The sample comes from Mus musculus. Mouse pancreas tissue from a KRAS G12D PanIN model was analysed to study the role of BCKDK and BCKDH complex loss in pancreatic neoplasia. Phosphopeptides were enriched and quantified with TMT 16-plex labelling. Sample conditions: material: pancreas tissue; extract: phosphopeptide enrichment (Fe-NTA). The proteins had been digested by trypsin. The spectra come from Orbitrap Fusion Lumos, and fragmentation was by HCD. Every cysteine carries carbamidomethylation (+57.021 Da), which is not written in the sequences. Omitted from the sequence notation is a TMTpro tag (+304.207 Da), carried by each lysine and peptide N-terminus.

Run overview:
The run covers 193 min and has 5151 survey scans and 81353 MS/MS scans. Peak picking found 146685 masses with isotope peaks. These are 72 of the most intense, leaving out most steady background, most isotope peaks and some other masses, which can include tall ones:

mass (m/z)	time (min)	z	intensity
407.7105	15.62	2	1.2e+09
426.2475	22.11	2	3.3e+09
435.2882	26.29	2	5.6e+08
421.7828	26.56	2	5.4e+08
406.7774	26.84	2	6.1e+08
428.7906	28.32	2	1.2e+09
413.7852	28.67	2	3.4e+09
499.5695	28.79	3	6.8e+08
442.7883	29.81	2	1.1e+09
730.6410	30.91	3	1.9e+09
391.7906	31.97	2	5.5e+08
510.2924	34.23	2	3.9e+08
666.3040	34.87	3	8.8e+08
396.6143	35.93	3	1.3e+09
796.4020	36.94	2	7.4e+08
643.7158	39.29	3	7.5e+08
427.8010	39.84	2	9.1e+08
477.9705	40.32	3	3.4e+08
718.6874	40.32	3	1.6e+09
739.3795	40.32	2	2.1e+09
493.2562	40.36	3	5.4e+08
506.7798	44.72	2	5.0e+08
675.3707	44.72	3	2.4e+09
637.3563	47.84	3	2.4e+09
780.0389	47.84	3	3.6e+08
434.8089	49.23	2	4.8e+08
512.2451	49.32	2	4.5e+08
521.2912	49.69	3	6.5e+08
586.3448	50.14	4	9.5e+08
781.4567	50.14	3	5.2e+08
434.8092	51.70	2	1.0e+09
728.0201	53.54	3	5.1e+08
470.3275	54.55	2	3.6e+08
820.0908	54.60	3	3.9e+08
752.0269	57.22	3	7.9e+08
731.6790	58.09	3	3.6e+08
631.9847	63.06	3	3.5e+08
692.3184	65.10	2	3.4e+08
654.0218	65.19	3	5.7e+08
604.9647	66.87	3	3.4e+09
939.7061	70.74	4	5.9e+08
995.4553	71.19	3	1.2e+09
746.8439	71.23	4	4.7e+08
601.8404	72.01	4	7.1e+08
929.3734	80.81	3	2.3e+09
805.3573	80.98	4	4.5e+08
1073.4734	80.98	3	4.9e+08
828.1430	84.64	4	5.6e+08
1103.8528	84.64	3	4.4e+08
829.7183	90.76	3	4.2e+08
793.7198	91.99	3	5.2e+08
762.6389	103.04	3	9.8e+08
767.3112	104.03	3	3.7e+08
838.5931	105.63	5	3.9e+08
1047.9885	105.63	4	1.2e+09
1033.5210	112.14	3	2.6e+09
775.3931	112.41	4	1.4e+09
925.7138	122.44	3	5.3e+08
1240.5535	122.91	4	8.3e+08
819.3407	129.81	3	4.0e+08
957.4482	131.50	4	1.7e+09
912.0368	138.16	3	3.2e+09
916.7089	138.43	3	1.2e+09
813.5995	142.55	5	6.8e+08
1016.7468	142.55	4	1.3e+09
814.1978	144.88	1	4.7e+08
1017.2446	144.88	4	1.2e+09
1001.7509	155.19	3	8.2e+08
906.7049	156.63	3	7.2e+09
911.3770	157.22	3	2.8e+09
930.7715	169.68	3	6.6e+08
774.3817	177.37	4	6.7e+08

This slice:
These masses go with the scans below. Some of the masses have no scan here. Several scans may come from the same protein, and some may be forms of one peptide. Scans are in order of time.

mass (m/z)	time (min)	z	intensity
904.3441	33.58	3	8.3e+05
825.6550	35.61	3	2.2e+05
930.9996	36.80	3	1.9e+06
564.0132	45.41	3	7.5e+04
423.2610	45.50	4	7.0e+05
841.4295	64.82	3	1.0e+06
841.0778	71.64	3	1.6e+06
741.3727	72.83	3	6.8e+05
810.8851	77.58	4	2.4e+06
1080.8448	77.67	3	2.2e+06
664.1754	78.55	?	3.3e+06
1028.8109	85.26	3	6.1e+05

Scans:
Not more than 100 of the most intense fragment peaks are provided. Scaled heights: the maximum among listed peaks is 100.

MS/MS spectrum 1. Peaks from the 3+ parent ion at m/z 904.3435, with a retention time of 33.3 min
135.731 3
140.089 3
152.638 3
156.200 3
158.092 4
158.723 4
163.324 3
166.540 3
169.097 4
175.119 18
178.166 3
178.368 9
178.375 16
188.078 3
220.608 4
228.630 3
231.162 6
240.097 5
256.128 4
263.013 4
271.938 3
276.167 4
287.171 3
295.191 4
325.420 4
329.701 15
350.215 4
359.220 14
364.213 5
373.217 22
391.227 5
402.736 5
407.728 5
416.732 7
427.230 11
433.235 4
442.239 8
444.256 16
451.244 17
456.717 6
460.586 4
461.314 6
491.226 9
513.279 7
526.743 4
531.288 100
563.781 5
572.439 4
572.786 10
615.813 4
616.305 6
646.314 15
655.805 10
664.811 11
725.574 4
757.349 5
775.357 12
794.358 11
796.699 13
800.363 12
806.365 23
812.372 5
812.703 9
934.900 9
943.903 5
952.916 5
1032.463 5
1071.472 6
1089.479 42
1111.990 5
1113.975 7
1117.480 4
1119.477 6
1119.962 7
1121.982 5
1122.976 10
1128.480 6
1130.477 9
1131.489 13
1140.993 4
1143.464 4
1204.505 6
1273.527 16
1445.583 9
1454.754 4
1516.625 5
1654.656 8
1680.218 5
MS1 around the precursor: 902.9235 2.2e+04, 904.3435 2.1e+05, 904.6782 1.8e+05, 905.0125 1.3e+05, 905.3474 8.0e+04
Peptide candidates:
1. RQS[Phospho]SS[Phospho]SAGDS[Phospho]DGEQEDSPATR 0.45
2. RQS[Phospho]SSS[Phospho]AGDS[Phospho]DGEQEDSPATR 0.40
The doubt is over which residue is modified.
From: N-alpha-acetyltransferase 38, NatC auxiliary subunit (Naa38, Q9D2U5)
Assigned peaks (top candidate): 158.092 = y1-NH3 | 169.097 = internal PA | 175.119 = y1 | 231.162 = b1²⁺ | 256.128 = internal SPA | 276.167 = y2 | 295.191 = b2²⁺ | 329.701 = b3-H3PO4²⁺ | 373.217 = b4-H3PO4²⁺ | 427.230 = y4-NH3 | 444.256 = y4 | 456.717 = b5-H3PO4²⁺ | 461.314 = b1 | 513.279 = y5-H2O | 531.288 = y5 | 646.314 = y6 | 757.349 = y7-H2O | 775.357 = y7 | 1032.463 = y9 | 1071.472 = y10-H2O | 1089.479 = y10 | 1204.505 = y11 | 1273.527 = y12-H3PO4 | 1445.583 = y14-H3PO4 | 1516.625 = y15-H3PO4

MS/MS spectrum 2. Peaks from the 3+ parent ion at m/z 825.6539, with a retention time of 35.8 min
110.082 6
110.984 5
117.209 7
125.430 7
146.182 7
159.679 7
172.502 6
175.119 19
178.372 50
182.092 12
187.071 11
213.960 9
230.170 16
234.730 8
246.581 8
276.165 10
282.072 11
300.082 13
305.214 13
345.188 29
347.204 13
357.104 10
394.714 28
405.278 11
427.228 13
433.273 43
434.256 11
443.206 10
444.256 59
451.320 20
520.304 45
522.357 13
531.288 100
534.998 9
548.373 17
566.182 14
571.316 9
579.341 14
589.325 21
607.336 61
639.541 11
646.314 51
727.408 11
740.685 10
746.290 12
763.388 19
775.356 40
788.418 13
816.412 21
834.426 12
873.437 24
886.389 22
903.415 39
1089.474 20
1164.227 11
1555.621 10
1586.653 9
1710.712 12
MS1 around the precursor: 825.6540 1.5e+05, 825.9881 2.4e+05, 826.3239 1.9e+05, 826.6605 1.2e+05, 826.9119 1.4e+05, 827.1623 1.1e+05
Peptide candidates:
1. QSSSS[Phospho]AGDS[Phospho]DGEQEDSPATR 0.50
2. QSSS[Phospho]SAGDS[Phospho]DGEQEDSPATR 0.40
3. QSS[Phospho]SSAGDS[Phospho]DGEQEDSPATR 0.05
The doubt is over which residue is modified.
From: N-alpha-acetyltransferase 38, NatC auxiliary subunit (Naa38, Q9D2U5)
Assigned peaks (top candidate): 175.119 = y1 | 187.071 = internal GE | 276.165 = y2 | 305.214 = intact tag | 347.204 = y3 | 405.278 = a1 | 427.228 = y4-NH3 | 433.273 = b1 | 443.206 = y8-H2O²⁺ | 444.256 = y4 | 520.304 = b2 | 531.288 = y5 | 579.341 = a3 | 589.325 = b3-H2O | 607.336 = b3 | 646.314 = y6 | 763.388 = b5-H3PO4 | 775.356 = y7 | 834.426 = b6-H3PO4 | 886.389 = y8-NH3 | 903.415 = y8 | 1089.474 = y10

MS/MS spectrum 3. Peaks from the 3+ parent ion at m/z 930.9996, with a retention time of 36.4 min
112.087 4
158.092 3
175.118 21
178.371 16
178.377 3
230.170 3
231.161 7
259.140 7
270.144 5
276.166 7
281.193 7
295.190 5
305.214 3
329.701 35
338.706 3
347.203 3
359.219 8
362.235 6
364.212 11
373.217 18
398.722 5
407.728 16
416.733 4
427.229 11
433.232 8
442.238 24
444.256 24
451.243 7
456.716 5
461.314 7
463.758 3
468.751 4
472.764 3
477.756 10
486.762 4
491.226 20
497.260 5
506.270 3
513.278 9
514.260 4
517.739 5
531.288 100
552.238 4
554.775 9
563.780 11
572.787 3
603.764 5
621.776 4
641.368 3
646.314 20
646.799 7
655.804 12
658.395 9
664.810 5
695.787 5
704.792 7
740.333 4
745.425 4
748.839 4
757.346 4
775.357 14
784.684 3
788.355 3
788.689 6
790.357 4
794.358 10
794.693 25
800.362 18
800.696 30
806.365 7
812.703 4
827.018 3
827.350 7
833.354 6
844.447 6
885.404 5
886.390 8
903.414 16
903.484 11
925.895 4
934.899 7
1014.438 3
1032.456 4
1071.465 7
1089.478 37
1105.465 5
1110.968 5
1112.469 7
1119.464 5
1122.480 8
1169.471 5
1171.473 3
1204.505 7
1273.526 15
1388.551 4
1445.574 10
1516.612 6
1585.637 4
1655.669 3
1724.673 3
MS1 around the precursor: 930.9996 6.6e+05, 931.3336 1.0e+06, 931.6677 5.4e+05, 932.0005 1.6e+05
Peptide candidates:
1. RQS[Phospho]SS[Phospho]S[Phospho]AGDS[Phospho]DGEQEDSPATR 0.75
2. RQSS[Phospho]S[Phospho]S[Phospho]AGDS[Phospho]DGEQEDSPATR 0.20
The doubt is over which residue is modified.
From: N-alpha-acetyltransferase 38, NatC auxiliary subunit (Naa38, Q9D2U5)
Assigned peaks (top candidate): 112.087 = R-NH3 immonium | 158.092 = y1-NH3 | 175.118 = y1 | 231.161 = b1²⁺ | 259.140 = y2-NH3 | 270.144 = internal PAT | 276.166 = y2 | 295.190 = b2²⁺ | 305.214 = intact tag | 329.701 = b3-H3PO4²⁺ | 347.203 = y3 | 373.217 = b4-H3PO4²⁺ | 427.229 = y4-NH3 | 444.256 = y4 | 456.716 = b5-H3PO4²⁺ | 461.314 = b1 | 513.278 = y5-H2O | 514.260 = y5-NH3 | 531.288 = y5 | 646.314 = y6 | 658.395 = b3-H3PO4 | 745.425 = b4-H3PO4 | 757.346 = y7-H2O | 775.357 = y7 | 885.404 = y8-H2O | 886.390 = y8-NH3 | 903.414 = y8 | 1014.438 = y9-H2O | 1032.456 = y9 | 1071.465 = y10-H2O | 1089.478 = y10 | 1204.505 = y11 | 1273.526 = y12-H3PO4 | 1388.551 = y13-H3PO4 | 1445.574 = y14-H3PO4 | 1516.612 = y15-H3PO4

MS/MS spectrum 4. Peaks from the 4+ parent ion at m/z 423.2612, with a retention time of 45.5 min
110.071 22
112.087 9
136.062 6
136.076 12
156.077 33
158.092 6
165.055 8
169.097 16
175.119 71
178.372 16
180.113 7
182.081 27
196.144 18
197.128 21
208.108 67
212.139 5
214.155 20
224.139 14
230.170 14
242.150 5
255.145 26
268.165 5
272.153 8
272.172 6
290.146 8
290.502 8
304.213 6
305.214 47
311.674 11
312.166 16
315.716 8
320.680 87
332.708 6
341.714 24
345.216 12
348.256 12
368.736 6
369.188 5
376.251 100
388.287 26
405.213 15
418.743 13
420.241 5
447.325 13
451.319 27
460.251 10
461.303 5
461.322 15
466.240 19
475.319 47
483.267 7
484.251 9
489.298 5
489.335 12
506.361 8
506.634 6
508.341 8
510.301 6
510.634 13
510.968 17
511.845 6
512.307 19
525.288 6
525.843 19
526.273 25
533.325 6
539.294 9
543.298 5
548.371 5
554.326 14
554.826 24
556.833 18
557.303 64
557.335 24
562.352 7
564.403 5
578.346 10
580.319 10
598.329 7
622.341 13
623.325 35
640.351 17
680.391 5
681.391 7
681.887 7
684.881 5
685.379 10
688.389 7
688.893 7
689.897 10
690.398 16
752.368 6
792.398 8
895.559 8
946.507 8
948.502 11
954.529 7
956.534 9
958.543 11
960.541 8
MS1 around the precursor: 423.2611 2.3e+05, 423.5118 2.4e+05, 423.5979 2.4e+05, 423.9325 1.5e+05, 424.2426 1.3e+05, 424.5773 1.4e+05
Peptide candidates:
1. ALKEPPRDR 0.99
From: Large ribosomal subunit protein uL11 (Rpl12, P35979)
Assigned peaks: 112.087 = R-NH3 immonium | 158.092 = y1-NH3 | 175.119 = y1 | 272.153 = y4²⁺ | 290.146 = y2 | 305.214 = intact tag | 311.674 = y5-H2O²⁺ | 312.166 = y5-NH3²⁺ | 320.680 = y5²⁺ | 348.256 = a1 | 369.188 = internal PRD | 376.251 = b1 | 461.322 = b3²⁺ | 466.240 = internal PPRD | 489.335 = b2 | 525.288 = y4-H2O | 525.843 = b4²⁺ | 526.273 = y4-NH3 | 543.298 = y4 | 622.341 = y5-H2O | 623.325 = y5-NH3 | 640.351 = y5 | 752.368 = y6-NH3

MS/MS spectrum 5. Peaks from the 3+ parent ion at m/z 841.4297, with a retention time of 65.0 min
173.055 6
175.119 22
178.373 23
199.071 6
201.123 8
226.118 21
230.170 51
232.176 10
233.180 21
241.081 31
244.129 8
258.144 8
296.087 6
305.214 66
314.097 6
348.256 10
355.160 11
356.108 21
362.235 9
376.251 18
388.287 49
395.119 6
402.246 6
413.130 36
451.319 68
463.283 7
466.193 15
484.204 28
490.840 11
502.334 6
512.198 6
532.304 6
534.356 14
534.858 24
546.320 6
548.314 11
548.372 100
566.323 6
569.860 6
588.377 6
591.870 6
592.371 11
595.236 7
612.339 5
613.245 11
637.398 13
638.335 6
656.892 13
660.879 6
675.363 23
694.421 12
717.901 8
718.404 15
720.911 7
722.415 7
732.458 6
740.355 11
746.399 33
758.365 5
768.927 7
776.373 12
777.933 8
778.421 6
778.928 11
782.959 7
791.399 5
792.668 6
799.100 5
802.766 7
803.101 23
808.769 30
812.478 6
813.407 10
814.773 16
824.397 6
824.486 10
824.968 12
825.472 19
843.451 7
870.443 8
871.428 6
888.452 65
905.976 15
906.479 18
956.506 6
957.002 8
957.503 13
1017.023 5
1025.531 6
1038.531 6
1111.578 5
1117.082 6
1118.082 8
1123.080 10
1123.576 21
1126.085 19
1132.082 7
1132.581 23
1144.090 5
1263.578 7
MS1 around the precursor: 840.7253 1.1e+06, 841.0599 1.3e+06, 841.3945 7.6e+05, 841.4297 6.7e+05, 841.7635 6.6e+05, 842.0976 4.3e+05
Peptide candidates:
1. ASS[Phospho]EDTLNKPGSASSGVAR 0.95
From: Cytospin-B (Specc1, Q5SXY1)
Assigned peaks: 175.119 = y1 | 305.214 = intact tag | 348.256 = a1 | 376.251 = b1 | 402.246 = y4 | 463.283 = b2 | 532.304 = b3-H3PO4 | 660.879 = y11²⁺ | 717.901 = y12²⁺ | 768.927 = b9-H3PO4²⁺ | 776.373 = b5-H3PO4 | 791.399 = y9 | 808.769 = prec-H3PO4³⁺ | 824.968 = y14²⁺ | 825.472 = y14²⁺ 13C | 870.443 = y10-H2O | 871.428 = y10-NH3 | 888.452 = y10

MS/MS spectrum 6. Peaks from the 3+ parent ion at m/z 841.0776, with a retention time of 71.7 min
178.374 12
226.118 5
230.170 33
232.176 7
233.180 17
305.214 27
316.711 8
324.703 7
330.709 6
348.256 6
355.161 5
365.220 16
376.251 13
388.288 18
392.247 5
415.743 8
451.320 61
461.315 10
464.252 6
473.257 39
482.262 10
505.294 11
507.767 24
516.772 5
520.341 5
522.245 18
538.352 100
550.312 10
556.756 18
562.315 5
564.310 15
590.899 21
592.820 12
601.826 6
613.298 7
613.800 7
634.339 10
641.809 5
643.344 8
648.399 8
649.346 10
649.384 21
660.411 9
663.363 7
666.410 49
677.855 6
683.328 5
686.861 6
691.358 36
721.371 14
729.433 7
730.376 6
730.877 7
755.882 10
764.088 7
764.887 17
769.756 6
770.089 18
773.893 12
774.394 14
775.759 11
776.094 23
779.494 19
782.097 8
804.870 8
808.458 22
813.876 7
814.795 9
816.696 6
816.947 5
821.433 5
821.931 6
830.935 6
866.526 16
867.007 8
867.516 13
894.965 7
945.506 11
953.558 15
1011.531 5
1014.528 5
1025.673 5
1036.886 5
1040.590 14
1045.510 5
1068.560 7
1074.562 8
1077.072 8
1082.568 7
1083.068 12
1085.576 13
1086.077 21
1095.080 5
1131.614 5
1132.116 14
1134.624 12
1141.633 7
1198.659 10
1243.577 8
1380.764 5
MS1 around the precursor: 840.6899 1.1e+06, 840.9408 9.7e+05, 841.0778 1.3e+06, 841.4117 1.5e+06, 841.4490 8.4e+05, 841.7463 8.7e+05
Peptide candidates:
1. RAQS[Phospho]TDS[Phospho]LGTSSSLQSK 0.95
From: Rab GTPase-binding effector protein 1 (Rabep1, O35551)
Assigned peaks: 305.214 = intact tag | 324.703 = y3-H2O²⁺ | 330.709 = b3²⁺ | 365.220 = b4-H3PO4²⁺ | 415.743 = b5-H3PO4²⁺ | 451.320 = y1 | 461.315 = b1 | 473.257 = b6-H3PO4²⁺ | 520.341 = y2-H2O | 522.245 = b6²⁺ | 538.352 = y2 | 556.756 = b7-H3PO4²⁺ | 562.315 = y8-H2O²⁺ | 613.298 = b8-H3PO4²⁺ | 613.800 = b8-H3PO4²⁺ 13C | 641.809 = b9-H3PO4²⁺ | 648.399 = y3-H2O | 649.384 = y3-NH3 | 660.411 = b3 | 666.410 = y3 | 729.433 = b4-H3PO4 | 779.494 = y4 | 866.526 = y5 | 945.506 = b6-H3PO4 | 953.558 = y6 | 1040.590 = y7 | 1141.633 = y8 | 1198.659 = y9 | 1380.764 = y11-H3PO4

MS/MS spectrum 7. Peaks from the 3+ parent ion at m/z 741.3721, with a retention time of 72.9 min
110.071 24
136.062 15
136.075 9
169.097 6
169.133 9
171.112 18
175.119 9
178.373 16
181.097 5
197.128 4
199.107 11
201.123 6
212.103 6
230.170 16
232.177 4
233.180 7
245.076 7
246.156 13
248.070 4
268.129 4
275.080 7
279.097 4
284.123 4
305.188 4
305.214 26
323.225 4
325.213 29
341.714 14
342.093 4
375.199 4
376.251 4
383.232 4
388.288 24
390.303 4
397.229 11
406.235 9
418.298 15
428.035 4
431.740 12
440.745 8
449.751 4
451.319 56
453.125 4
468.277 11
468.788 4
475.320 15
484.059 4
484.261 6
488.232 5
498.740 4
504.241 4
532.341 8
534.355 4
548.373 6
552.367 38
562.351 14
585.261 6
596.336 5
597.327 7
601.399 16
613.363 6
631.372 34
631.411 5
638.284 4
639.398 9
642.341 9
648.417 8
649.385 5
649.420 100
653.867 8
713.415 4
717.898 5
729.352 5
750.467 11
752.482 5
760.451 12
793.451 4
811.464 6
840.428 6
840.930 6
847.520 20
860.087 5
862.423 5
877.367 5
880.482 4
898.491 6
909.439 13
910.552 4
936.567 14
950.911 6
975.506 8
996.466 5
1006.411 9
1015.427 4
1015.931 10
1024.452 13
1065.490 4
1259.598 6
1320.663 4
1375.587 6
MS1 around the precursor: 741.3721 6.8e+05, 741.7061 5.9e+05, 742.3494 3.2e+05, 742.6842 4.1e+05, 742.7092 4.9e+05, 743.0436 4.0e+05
Peptide candidates:
1. LGSS[Phospho]PTSSCNPTPTK 0.90
From: Cytospin-B (Specc1, Q5SXY1)
Assigned peaks: 305.214 = intact tag | 325.213 = y3²⁺ | 390.303 = a1 | 418.298 = b1 | 451.319 = y1 | 475.320 = b2 | 534.355 = a3 | 552.367 = y2 | 562.351 = b3 | 631.372 = b4-H3PO4 | 631.411 = y3-H2O | 649.420 = y3 | 729.352 = b4 | 750.467 = y4 | 847.520 = y5 | 909.439 = b6-H2O | 996.466 = b7-H2O | 1375.587 = b10

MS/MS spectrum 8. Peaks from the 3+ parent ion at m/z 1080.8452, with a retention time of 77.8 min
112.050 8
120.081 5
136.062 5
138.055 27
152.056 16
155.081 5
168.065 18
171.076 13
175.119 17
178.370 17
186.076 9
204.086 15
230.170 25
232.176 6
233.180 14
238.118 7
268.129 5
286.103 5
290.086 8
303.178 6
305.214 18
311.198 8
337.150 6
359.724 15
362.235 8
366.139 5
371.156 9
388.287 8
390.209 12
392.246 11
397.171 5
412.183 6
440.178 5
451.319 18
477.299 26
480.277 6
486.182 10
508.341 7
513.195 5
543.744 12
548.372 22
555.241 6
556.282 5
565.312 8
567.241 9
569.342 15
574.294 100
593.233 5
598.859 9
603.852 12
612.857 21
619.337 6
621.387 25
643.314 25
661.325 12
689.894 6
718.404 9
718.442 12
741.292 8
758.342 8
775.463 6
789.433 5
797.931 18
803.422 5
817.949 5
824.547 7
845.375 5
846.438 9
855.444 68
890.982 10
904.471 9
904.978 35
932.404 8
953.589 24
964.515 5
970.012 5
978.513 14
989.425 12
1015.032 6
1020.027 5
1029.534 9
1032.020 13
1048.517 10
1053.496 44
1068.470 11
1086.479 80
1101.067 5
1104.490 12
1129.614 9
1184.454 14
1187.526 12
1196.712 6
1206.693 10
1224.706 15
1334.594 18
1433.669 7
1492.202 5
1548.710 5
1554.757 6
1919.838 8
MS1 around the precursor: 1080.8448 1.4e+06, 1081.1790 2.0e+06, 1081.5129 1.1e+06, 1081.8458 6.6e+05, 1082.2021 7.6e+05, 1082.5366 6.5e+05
Peptide candidates:
1. SKEPSSPGTDDVFTPGSSDS[Phospho]PSSQR 0.98
From: Sodium/hydrogen exchanger 1 (Slc9a1, Q61165)
Assigned peaks: 120.081 = F immonium | 155.081 = internal PG | 175.119 = y1 | 303.178 = y2 | 305.214 = intact tag | 371.156 = internal PGTD | 390.209 = y3 | 392.246 = b1 | 477.299 = b3²⁺ | 486.182 = internal PGTDD | 543.744 = y11-H3PO4²⁺ | 556.282 = y5-H2O | 569.342 = b5²⁺ | 574.294 = y5 | 603.852 = b6-H2O²⁺ | 612.857 = b6²⁺ | 643.314 = y6-H3PO4 | 689.894 = b8²⁺ | 741.292 = y6 | 758.342 = y7-H3PO4 | 797.931 = b10²⁺ | 824.547 = b2 | 845.375 = y8-H3PO4 | 846.438 = b11-H2O²⁺ | 855.444 = b11²⁺ | 904.978 = b12²⁺ | 932.404 = y9-H3PO4 | 953.589 = b3 | 978.513 = b13²⁺ | 989.425 = y10-H3PO4 | 1020.027 = b14-H2O²⁺ | 1086.479 = y11-H3PO4 | 1184.454 = y11 | 1187.526 = y12-H3PO4 | 1196.712 = a6 | 1206.693 = b6-H2O | 1224.706 = b6 | 1334.594 = y13-H3PO4 | 1433.669 = y14-H3PO4

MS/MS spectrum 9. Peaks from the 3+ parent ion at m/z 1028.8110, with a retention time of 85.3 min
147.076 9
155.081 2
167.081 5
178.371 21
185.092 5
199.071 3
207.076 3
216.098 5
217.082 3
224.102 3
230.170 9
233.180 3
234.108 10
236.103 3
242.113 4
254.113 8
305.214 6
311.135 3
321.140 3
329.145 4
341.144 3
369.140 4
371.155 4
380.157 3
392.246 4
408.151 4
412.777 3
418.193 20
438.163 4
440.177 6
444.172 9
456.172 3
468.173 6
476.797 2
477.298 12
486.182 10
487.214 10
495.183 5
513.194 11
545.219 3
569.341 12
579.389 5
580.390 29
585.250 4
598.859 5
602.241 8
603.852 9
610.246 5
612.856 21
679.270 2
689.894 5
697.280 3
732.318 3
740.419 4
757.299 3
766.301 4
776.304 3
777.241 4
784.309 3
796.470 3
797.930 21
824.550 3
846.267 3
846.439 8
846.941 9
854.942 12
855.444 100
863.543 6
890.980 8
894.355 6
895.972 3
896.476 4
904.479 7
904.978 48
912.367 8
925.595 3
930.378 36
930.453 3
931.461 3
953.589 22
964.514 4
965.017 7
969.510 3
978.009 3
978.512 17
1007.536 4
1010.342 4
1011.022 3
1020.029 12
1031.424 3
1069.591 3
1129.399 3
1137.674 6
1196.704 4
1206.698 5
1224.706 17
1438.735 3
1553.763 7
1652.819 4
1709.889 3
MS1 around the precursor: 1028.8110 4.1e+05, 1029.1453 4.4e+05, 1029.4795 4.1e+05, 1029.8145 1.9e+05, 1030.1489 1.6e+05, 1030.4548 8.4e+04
Relative to scan 8, the neutral mass is about 156.10 Da lighter. Shared peaks include scan 8's b5²⁺, b6, b6²⁺, b8²⁺, b10²⁺, b11²⁺, b12²⁺ and b13²⁺. Shifted by that mass: that scan's y2 to 147.076 (y1 here), y3 to 234.108 (y2 here), y5 to 418.193 (y4 here).
Peptide candidates:
1. SKEPSSPGTDDVFTPGSSDS[Phospho]PSSQ 0.95
From: Sodium/hydrogen exchanger 1 (Slc9a1, Q61165)
Assigned peaks: 147.076 = y1 | 155.081 = internal PG | 167.081 = internal PS-H2O | 185.092 = internal PS | 216.098 = y2-H2O | 217.082 = y2-NH3 | 224.102 = internal SPG-H2O | 234.108 = y2 | 242.113 = internal SPG | 305.214 = intact tag | 321.140 = y3 | 329.145 = internal SSPG | 371.155 = internal PGTD | 392.246 = b1 | 412.777 = b2²⁺ | 418.193 = y4 | 444.172 = internal PGSSD | 477.298 = b3²⁺ | 486.182 = internal PGTDD | 487.214 = y5-H3PO4 | 569.341 = b5²⁺ | 585.250 = internal PGTDDV | 602.241 = y6-H3PO4 | 603.852 = b6-H2O²⁺ | 612.856 = b6²⁺ | 689.894 = b8²⁺ | 740.419 = b9²⁺ | 776.304 = y8-H3PO4 | 797.930 = b10²⁺ | 824.550 = b2 | 846.439 = b11-H2O²⁺ | 846.941 = b11-H2O²⁺ 13C | 855.444 = b11²⁺ | 895.972 = b12-H2O²⁺ | 896.476 = b12-H2O²⁺ 13C | 904.978 = b12²⁺ | 925.595 = a3 | 930.378 = y10-H3PO4 | 953.589 = b3 | 969.510 = b13-H2O²⁺ | 978.512 = b13²⁺ | 1010.342 = y10-H2O | 1020.029 = b14-H2O²⁺ | 1031.424 = y11-H3PO4 | 1129.399 = y11 | 1137.674 = b5 | 1196.704 = a6 | 1206.698 = b6-H2O | 1224.706 = b6 | 1709.889 = b11

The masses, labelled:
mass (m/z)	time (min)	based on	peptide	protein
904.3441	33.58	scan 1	RQS[Phospho]SS[Phospho]SAGDS[Phospho]DGEQEDSPATR (site uncertain)	Naa38
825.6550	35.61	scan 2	QSSSS[Phospho]AGDS[Phospho]DGEQEDSPATR (site uncertain)	Naa38
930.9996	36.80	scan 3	RQS[Phospho]SS[Phospho]S[Phospho]AGDS[Phospho]DGEQEDSPATR (site uncertain)	Naa38
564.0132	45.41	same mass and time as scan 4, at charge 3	ALKEPPRDR	Rpl12
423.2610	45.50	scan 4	ALKEPPRDR	Rpl12
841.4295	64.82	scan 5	ASS[Phospho]EDTLNKPGSASSGVAR	Specc1
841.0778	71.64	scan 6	RAQS[Phospho]TDS[Phospho]LGTSSSLQSK	Rabep1
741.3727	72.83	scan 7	LGSS[Phospho]PTSSCNPTPTK	Specc1
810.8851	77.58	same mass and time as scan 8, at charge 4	SKEPSSPGTDDVFTPGSSDS[Phospho]PSSQR	Slc9a1
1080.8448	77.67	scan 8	SKEPSSPGTDDVFTPGSSDS[Phospho]PSSQR	Slc9a1
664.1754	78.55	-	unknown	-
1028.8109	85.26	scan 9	SKEPSSPGTDDVFTPGSSDS[Phospho]PSSQ	Slc9a1

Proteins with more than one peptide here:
- Scans 1, 2 and 3: 2 peptides of N-alpha-acetyltransferase 38, NatC auxiliary subunit (Naa38, Q9D2U5). These scans cover residues 20-40 of its 125 residues.
- Scans 5 and 7: 2 peptides of Cytospin-B (Specc1, Q5SXY1). These scans cover residues 53-71 and 130-144 of its 1067 residues.
- Scans 8 and 9: 2 peptides of Sodium/hydrogen exchanger 1 (Slc9a1, Q61165). These scans cover residues 771-795 of its 820 residues.